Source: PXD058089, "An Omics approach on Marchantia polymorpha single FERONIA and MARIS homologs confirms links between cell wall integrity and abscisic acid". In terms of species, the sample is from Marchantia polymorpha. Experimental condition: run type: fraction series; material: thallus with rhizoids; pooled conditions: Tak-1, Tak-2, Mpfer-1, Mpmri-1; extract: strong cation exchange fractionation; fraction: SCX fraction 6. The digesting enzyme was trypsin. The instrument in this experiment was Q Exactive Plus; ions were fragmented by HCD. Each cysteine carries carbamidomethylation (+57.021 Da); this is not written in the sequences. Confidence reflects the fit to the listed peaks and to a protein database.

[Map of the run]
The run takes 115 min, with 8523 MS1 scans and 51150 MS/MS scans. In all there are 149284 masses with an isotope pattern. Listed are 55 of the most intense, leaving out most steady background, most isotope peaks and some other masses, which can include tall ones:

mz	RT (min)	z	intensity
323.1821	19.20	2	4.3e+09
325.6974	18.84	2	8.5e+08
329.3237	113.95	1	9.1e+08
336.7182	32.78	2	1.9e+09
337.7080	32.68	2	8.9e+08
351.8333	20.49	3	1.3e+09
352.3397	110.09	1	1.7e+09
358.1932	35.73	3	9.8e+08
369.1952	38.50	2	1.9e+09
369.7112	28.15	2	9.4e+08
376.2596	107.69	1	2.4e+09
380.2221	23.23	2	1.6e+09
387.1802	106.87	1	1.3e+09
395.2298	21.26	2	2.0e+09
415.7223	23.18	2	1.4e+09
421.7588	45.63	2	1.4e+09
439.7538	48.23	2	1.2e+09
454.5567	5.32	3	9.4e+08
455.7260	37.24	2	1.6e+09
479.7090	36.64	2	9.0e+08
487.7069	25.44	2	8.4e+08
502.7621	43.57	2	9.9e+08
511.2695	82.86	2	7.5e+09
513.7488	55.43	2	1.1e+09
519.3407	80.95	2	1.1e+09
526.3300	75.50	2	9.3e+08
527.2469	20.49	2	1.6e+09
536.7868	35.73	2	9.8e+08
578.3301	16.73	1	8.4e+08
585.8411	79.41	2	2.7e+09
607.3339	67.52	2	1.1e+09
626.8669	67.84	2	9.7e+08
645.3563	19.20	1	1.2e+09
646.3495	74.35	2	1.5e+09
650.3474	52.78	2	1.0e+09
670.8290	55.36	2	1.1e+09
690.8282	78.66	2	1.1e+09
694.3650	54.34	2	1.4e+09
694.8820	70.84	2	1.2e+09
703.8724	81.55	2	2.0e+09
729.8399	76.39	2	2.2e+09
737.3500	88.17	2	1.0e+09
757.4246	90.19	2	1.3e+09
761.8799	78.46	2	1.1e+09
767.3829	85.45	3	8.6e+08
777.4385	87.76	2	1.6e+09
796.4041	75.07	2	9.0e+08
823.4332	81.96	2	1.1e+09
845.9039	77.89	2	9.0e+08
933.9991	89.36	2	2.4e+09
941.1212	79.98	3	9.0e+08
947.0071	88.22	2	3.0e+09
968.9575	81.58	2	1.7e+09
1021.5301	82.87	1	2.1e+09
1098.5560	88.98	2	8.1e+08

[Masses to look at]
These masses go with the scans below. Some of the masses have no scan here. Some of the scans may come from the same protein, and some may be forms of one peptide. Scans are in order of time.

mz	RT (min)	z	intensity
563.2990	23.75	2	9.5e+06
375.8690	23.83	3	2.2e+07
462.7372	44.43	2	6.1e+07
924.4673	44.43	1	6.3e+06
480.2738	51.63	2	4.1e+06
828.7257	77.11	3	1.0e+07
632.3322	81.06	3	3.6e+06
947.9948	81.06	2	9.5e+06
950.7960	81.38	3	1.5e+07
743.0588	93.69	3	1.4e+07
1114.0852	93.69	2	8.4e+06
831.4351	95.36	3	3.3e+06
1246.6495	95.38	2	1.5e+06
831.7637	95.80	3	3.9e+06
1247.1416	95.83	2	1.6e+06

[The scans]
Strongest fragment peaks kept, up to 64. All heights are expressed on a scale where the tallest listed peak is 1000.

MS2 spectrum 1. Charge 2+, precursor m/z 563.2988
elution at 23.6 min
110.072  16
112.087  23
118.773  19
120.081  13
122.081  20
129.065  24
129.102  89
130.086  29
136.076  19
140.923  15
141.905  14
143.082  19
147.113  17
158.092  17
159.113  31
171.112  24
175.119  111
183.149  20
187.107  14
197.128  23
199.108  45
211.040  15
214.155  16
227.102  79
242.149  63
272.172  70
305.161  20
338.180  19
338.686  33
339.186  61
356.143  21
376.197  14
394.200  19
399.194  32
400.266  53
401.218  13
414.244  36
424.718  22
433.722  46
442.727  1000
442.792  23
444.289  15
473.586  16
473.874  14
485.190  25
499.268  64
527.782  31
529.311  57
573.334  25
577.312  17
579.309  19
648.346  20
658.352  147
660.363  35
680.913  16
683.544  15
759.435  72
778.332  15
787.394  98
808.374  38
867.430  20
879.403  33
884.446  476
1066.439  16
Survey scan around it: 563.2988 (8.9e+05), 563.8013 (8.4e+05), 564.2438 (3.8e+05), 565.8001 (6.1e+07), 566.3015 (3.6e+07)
Leading candidate: AGLPEEEKPR (prob. 99%)
Annotation:
175.12: y1
272.17: y2
400.27: y3
529.31: y4
658.35: y5
787.39: y6
394.20: y6^2
884.45: y7
442.73: y7^2
499.27: y8^2
527.78: y9^2
129.07: b2
242.15: b3
158.09: y1-NH3
433.72: y7-H2O^2
214.16: a3
171.11: internal-GL
199.11: internal-PE-CO
227.10: internal-PE
356.14: internal-PEE
485.19: internal-PEEE
112.09: imm(R-NH3)

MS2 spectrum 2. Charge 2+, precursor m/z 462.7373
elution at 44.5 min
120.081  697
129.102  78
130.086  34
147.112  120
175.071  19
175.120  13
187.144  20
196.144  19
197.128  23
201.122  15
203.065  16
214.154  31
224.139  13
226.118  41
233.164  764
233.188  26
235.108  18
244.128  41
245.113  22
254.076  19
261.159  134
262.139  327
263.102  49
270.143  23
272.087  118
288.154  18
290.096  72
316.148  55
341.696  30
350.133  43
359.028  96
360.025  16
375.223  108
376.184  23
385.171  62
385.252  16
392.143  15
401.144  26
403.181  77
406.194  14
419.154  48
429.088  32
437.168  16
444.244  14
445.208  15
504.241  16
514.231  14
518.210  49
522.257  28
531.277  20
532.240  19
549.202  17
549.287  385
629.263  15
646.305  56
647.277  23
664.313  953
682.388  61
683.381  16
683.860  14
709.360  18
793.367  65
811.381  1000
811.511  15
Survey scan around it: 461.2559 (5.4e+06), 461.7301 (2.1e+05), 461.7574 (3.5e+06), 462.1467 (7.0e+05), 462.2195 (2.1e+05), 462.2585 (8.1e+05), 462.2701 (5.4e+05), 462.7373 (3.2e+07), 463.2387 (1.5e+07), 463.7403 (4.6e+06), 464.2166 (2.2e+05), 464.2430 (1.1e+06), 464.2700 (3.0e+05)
Leading candidate: IFDSSLDK (prob. 85%)
Annotation:
147.11: y1
262.14: y2
375.22: y3
549.29: y5
664.31: y6
811.38: y7
406.19: y7^2
261.16: b2
376.18: b3
129.10: y1-H2O
130.09: y1-NH3
244.13: y2-H2O
245.11: y2-NH3
444.24: y4-H2O
531.28: y5-H2O
646.31: y6-H2O
793.37: y7-H2O
445.21: b4-H2O
532.24: b5-H2O
233.16: a2
175.07: internal-SS
201.12: internal-SL
203.07: internal-DS
235.11: internal-FD-CO
263.10: internal-FD
270.14: internal-SSL-H2O
272.09: internal-DSS-H2O
288.15: internal-SSL
290.10: internal-DSS
316.15: internal-SLD
350.13: internal-FDS
403.18: internal-DSSL
437.17: internal-FDSS
120.08: imm(F)

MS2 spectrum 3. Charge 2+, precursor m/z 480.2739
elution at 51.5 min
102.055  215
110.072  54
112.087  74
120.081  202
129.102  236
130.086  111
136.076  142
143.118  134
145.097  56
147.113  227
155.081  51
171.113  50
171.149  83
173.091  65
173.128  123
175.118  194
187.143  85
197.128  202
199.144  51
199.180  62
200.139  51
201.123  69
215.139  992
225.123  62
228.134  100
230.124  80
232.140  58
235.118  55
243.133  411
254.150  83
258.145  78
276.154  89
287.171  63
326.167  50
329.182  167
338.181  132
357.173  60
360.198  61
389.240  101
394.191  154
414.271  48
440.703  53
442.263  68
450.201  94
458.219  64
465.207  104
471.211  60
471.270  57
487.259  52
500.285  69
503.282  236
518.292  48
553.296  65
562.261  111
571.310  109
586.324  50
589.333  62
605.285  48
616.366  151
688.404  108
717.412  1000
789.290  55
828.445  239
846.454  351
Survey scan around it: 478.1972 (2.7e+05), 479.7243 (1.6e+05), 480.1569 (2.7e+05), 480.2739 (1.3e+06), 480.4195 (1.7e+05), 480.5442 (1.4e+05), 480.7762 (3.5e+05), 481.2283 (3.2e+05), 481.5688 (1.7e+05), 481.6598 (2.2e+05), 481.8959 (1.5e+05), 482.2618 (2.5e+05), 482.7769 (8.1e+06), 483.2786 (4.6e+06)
Leading candidate: LETLNLEK (prob. 99%)
Annotation:
147.11: y1
276.15: y2
389.24: y3
503.28: y4
616.37: y5
717.41: y6
846.45: y7
243.13: b2
571.31: b5
129.10: y1-H2O
130.09: y1-NH3
258.15: y2-H2O
828.45: y7-H2O
225.12: b2-H2O
326.17: b3-H2O
553.30: b5-H2O
215.14: a2
471.27: precursor-H2O^2
200.14: internal-LN-CO
228.13: internal-LN
329.18: internal-TLN
357.17: internal-NLE
442.26: internal-TLNL
102.06: imm(E)

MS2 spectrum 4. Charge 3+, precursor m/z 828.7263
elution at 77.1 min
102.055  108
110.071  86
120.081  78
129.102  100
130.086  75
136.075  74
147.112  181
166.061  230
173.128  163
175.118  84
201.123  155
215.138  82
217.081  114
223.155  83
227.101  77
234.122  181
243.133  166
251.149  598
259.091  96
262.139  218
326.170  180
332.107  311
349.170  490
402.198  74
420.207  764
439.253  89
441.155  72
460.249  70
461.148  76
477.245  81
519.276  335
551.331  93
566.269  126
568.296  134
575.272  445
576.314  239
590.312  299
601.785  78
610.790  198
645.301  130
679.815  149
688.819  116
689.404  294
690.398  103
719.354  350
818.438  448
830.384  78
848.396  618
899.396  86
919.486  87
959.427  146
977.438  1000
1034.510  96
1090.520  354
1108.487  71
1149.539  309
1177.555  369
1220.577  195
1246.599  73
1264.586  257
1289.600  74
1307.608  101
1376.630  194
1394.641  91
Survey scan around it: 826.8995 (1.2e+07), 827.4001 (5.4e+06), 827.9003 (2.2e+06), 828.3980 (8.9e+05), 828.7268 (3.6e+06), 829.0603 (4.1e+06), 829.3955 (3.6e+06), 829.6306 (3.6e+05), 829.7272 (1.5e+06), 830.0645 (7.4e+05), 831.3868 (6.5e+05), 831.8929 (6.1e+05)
Leading candidate: none found

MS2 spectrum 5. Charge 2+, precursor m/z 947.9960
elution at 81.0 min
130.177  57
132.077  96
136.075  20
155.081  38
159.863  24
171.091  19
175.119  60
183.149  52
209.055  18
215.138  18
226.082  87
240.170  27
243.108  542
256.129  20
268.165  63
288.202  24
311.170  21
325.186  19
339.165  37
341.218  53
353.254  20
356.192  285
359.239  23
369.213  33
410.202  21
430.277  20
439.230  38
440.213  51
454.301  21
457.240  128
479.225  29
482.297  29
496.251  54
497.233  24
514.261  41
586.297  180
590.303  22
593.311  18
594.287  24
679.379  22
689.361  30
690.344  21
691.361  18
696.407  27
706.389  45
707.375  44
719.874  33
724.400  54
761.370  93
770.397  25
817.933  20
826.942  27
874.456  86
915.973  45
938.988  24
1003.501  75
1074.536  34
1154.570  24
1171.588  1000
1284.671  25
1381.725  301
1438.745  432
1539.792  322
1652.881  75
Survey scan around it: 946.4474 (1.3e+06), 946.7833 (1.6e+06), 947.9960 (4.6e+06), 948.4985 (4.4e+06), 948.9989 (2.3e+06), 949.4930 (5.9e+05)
Leading candidate: NQLTGPIPAELGNCAALR (prob. 99%)
Annotation:
175.12: y1
288.20: y2
359.24: y3
430.28: y4
590.30: y5
761.37: y7
874.46: y8
1003.50: y9
1074.54: y10
1171.59: y11
586.30: y11^2
1284.67: y12
1381.73: y13
691.36: y13^2
1438.75: y14
719.87: y14^2
1539.79: y15
770.40: y15^2
1652.88: y16
826.94: y16^2
243.11: b2
356.19: b3
457.24: b4
514.26: b5
724.40: b7
1154.57: y11-NH3
817.93: y16-H2O^2
226.08: b2-NH3
339.17: b3-NH3
439.23: b4-H2O
440.21: b4-NH3
496.25: b5-H2O
497.23: b5-NH3
594.29: b6-NH3
706.39: b7-H2O
707.38: b7-NH3
696.41: a7
938.99: precursor-H2O^2
155.08: internal-GP
215.14: internal-LT
256.13: internal-TGP
268.17: internal-GPI
369.21: internal-LTGP

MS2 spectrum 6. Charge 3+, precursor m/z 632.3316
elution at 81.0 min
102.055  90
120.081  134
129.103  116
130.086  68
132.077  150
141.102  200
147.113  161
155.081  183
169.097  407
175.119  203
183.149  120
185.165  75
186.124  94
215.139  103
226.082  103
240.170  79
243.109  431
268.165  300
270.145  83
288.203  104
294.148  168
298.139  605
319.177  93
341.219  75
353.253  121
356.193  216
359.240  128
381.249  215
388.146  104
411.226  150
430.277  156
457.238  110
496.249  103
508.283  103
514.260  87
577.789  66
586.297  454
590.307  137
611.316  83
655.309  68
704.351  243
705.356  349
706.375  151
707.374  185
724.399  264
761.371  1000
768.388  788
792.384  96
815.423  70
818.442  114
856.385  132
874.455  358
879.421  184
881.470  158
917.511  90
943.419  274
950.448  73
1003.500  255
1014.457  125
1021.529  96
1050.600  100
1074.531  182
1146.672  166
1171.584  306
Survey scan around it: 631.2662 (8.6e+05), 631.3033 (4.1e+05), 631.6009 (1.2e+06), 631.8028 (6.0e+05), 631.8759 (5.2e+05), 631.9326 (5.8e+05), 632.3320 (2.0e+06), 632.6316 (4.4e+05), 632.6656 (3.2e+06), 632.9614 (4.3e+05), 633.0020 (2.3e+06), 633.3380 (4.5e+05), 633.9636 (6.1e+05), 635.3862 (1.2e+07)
Same neutral mass as scan 5, in a different charge state and at about the same time. The peaks in common include scan 5's y4, y5, y7, y8, y9, y10, y11 and y11^2.
Leading candidate: NQLTGPIPAELGNCAALR (prob. 99%)
Annotation:
175.12: y1
288.20: y2
359.24: y3
430.28: y4
590.31: y5
704.35: y6
761.37: y7
874.46: y8
1003.50: y9
1074.53: y10
1171.58: y11
586.30: y11^2
243.11: b2
356.19: b3
457.24: b4
514.26: b5
611.32: b6
724.40: b7
1021.53: b10
577.79: y11-NH3^2
226.08: b2-NH3
496.25: b5-H2O
707.37: b7-NH3
141.10: internal-PA-CO
155.08: internal-GP
169.10: internal-PA
215.14: internal-LT
268.17: internal-GPI
298.14: internal-PAE
411.23: internal-IPAE
102.06: imm(E)

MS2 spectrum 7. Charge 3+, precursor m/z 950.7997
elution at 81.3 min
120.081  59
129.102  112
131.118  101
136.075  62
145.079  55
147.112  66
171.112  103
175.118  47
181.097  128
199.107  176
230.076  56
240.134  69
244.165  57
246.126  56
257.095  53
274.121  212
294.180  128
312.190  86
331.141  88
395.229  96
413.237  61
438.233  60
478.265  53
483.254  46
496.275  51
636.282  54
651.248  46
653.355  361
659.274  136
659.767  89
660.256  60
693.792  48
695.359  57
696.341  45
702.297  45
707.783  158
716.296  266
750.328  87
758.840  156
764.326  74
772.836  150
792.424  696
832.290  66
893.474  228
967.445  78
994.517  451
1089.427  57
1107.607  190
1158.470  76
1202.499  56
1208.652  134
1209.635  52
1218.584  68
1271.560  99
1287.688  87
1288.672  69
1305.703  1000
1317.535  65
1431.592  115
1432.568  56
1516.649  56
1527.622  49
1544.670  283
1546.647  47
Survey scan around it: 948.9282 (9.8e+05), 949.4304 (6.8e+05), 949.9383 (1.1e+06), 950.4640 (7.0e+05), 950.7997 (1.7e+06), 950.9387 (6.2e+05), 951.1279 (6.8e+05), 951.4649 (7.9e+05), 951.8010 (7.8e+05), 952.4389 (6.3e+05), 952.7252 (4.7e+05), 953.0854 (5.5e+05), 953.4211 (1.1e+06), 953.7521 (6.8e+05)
Leading candidate: LCGPDCEKELDNIPTITTPSGLQYK with an M+1 precursor (prob. 99%)
Annotation:
147.11: y1
438.23: y3
695.36: y6
792.42: y7
893.47: y8
994.52: y9
1107.61: y10
1208.65: y11
1305.70: y12
653.36: y12^2
274.12: b2
331.14: b3
832.29: b7
1089.43: b9
1202.50: b10
1317.54: b11
659.27: b11^2
1431.59: b12
716.30: b12^2
1544.67: b13
772.84: b13^2
129.10: y1-H2O
1287.69: y12-H2O
1288.67: y12-NH3
707.78: b12-NH3^2
1527.62: b13-NH3
764.33: b13-NH3^2
246.13: a2
171.11: internal-GL
181.10: internal-PT-H2O
199.11: internal-PT
230.08: internal-DN
294.18: internal-IPT-H2O
312.19: internal-IPT
413.24: internal-PTIT
483.25: internal-PSGLQ
136.08: imm(Y)

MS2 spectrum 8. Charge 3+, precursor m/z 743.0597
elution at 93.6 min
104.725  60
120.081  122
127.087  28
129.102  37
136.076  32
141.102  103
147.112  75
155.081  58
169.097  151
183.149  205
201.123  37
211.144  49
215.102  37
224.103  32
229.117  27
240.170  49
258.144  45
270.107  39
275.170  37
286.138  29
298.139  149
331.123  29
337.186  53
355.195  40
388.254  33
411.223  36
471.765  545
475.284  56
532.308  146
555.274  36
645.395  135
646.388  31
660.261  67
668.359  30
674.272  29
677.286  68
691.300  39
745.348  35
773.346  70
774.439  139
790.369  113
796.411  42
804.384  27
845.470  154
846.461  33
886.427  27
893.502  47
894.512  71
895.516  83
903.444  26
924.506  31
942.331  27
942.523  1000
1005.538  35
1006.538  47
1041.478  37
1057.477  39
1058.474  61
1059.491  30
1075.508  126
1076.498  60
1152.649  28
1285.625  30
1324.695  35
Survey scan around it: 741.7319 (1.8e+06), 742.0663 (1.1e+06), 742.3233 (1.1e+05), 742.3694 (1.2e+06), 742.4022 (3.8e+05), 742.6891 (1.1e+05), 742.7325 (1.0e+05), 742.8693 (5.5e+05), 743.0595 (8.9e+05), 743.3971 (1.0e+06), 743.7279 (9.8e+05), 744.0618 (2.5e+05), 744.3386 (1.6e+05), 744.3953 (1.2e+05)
Leading candidate: VDFSNNLLDGPIPAELGSLQK (prob. 99%)
Annotation:
147.11: y1
275.17: y2
388.25: y3
475.28: y4
532.31: y5
645.40: y6
774.44: y7
845.47: y8
942.52: y9
471.77: y9^2
1152.65: y11
1324.70: y13
215.10: b2
677.29: b6
790.37: b7
903.44: b8
1075.51: b10
1285.63: b12
129.10: y1-H2O
258.14: y2-NH3
924.51: y9-H2O
660.26: b6-NH3
773.35: b7-NH3
886.43: b8-NH3
1057.48: b10-H2O
1058.47: b10-NH3
127.09: internal-GP-CO
141.10: internal-PA-CO
155.08: internal-GP
169.10: internal-PA
183.15: internal-PI-CO
201.12: internal-SL
211.14: internal-PI
229.12: internal-LD
270.11: internal-DGP
286.14: internal-LDG
298.14: internal-PAE
411.22: internal-IPAE
555.27: internal-PAELGS
120.08: imm(F)

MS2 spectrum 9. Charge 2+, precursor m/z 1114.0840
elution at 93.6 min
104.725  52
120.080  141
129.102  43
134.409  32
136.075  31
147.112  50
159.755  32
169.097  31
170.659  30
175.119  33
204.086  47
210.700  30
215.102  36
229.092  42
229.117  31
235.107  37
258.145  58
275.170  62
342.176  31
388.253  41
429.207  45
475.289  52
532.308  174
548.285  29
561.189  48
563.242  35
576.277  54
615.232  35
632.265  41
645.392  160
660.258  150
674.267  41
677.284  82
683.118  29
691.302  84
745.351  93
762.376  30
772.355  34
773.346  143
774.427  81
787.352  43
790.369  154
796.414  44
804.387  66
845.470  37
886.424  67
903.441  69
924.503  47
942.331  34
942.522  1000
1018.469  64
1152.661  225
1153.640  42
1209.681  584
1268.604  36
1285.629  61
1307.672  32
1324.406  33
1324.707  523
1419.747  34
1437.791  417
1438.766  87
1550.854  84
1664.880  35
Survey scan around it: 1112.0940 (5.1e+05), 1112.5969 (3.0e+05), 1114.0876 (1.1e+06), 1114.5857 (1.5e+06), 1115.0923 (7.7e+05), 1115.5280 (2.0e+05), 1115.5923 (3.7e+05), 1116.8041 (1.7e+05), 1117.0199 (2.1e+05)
Same neutral mass as scan 8, at another charge and at about the same time. Recurring here: scan 8's y4, y5, y6, y7, y8, y9, y11 and y13.
Leading candidate: VDFSNNLLDGPIPAELGSLQK (prob. 99%)
Annotation:
147.11: y1
275.17: y2
388.25: y3
475.29: y4
532.31: y5
645.39: y6
774.43: y7
845.47: y8
942.52: y9
1152.66: y11
1209.68: y12
1324.71: y13
1437.79: y14
215.10: b2
563.24: b5
677.28: b6
790.37: b7
1018.47: b9
1285.63: b12
129.10: y1-H2O
258.15: y2-NH3
924.50: y9-H2O
1307.67: y13-NH3
660.26: b6-NH3
772.36: b7-H2O
773.35: b7-NH3
886.42: b8-NH3
1268.60: b12-NH3
762.38: a7
169.10: internal-PA
229.09: internal-NN
229.12: internal-LD
235.11: internal-FS
342.18: internal-NNL
429.21: internal-SNNL
120.08: imm(F)

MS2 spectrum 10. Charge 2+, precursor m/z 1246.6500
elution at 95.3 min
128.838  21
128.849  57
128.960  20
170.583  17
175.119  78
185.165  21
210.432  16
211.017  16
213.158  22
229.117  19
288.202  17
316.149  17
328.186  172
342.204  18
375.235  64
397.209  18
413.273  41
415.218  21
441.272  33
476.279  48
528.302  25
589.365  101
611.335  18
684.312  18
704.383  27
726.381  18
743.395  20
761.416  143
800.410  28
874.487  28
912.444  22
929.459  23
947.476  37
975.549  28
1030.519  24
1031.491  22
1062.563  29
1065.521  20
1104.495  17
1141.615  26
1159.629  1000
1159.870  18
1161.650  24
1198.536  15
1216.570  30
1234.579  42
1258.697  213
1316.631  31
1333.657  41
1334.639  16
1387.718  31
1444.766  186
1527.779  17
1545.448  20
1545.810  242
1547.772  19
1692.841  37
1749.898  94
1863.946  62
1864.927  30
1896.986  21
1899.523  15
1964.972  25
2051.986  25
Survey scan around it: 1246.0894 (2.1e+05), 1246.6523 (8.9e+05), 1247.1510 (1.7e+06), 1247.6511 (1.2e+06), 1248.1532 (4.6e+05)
Leading candidate: VLDLSTNGFTGEVPSTLGDLTSLR (prob. 99%)
Annotation:
175.12: y1
288.20: y2
375.24: y3
476.28: y4
589.37: y5
704.38: y6
761.42: y7
874.49: y8
975.55: y9
1062.56: y10
1159.63: y11
1258.70: y12
1387.72: y13
1444.77: y14
1545.81: y15
1749.90: y17
1863.95: y18
1964.97: y19
2051.99: y20
213.16: b2
328.19: b3
441.27: b4
528.30: b5
743.40: b7
800.41: b8
947.48: b9
1234.58: b12
1333.66: b13
1141.62: y11-H2O
1527.78: y15-H2O
611.34: b6-H2O
929.46: b9-H2O
1030.52: b10-H2O
1031.49: b10-NH3
1216.57: b12-H2O
1316.63: b13-NH3
185.17: a2
413.27: a4
229.12: internal-LD
316.15: internal-DLS
342.20: internal-LDL

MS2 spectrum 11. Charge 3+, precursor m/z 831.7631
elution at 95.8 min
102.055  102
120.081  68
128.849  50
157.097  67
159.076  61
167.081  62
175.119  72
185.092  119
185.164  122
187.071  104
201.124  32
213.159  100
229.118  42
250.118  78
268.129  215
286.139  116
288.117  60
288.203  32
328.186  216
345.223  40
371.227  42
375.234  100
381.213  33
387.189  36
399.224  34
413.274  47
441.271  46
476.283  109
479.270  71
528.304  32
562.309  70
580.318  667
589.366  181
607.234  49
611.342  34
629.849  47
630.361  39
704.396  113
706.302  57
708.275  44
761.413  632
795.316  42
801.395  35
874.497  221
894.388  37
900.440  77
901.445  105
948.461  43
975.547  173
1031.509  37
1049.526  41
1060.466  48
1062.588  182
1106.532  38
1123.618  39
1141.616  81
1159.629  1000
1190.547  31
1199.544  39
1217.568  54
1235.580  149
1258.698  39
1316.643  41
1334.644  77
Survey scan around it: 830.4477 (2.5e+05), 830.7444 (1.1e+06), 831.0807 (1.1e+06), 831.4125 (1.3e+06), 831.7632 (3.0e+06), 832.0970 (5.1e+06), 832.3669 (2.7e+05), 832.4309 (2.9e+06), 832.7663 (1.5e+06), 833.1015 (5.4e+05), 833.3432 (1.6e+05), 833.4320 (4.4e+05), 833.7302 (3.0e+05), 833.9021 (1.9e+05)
Against scan 10, this peptide measures about 0.98 Da heavier. The peaks in common include scan 10's y4, y5, y6, y7, y8, y9, y11 and y12. Moved by the same mass: that scan's b8 to 801.40, b9 to 948.46, b12 to 1235.58, b13 to 1334.64.
Leading candidate: VLDLSTN[+0.9840]GFTGEVPSTLGDLTSLR (prob. 95%)
Annotation:
175.12: y1
288.20: y2
375.23: y3
476.28: y4
589.37: y5
704.40: y6
761.41: y7
381.21: y7^2
874.50: y8
975.55: y9
1062.59: y10
1159.63: y11
580.32: y11^2
1258.70: y12
629.85: y12^2
213.16: b2
328.19: b3
441.27: b4
528.30: b5
801.40: b8
948.46: b9
1106.53: b11
1235.58: b12
1334.64: b13
479.27: y9-H2O^2
1141.62: y11-H2O
611.34: b6-H2O
1031.51: b10-H2O
1217.57: b12-H2O
1316.64: b13-H2O
185.16: a2
413.27: a4
157.10: internal-PS-CO
159.08: internal-TG
167.08: internal-PS-H2O
185.09: internal-PS
187.07: internal-GE
201.12: internal-LS
229.12: internal-LD
268.13: internal-GEV-H2O
286.14: internal-GEV
288.12: internal-TGE
387.19: internal-TGEV
399.22: internal-PSTL
102.06: imm(E)
120.08: imm(F)

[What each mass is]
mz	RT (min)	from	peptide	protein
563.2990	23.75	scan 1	AGLPEEEKPR	peptidylprolyl isomerase (A0A176WTR5)
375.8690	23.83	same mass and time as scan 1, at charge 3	AGLPEEEKPR	peptidylprolyl isomerase (A0A176WTR5)
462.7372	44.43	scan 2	IFDSSLDK	peptidylprolyl isomerase (A0A176WTR5)
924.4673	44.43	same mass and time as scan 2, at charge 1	IFDSSLDK	peptidylprolyl isomerase (A0A176WTR5)
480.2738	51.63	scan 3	LETLNLEK	Uncharacterized protein (A0A176WR33)
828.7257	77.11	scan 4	unknown	-
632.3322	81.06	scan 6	NQLTGPIPAELGNCAALR	Uncharacterized protein (A0A176WR33)
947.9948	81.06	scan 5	NQLTGPIPAELGNCAALR	Uncharacterized protein (A0A176WR33)
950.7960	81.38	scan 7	LCGPDCEKELDNIPTITTPSGLQYK with an M+1 precursor	peptidylprolyl isomerase (A0A176WTR5)
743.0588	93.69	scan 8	VDFSNNLLDGPIPAELGSLQK	Uncharacterized protein (A0A176WR33)
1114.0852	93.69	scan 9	VDFSNNLLDGPIPAELGSLQK	Uncharacterized protein (A0A176WR33)
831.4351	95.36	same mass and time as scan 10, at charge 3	VLDLSTNGFTGEVPSTLGDLTSLR	Uncharacterized protein (A0A176WR33)
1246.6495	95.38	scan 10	VLDLSTNGFTGEVPSTLGDLTSLR	Uncharacterized protein (A0A176WR33)
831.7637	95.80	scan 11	VLDLSTN[+0.9840]GFTGEVPSTLGDLTSLR	Uncharacterized protein (A0A176WR33)
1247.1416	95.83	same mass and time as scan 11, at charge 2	VLDLSTN[+0.9840]GFTGEVPSTLGDLTSLR	Uncharacterized protein (A0A176WR33)

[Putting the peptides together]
- Scans 1, 2 and 7: 3 peptides of peptidylprolyl isomerase (AXG93_93s1200, A0A176WTR5). These scans cover residues 81-115 and 144-151 of its 228 residues.
- Scans 3, 5, 6, 8, 9, 10 and 11: 4 peptides of Uncharacterized protein (AXG93_1864s1120, A0A176WR33). These scans cover residues 169-192, 266-286 and 503-528 of its 892 residues.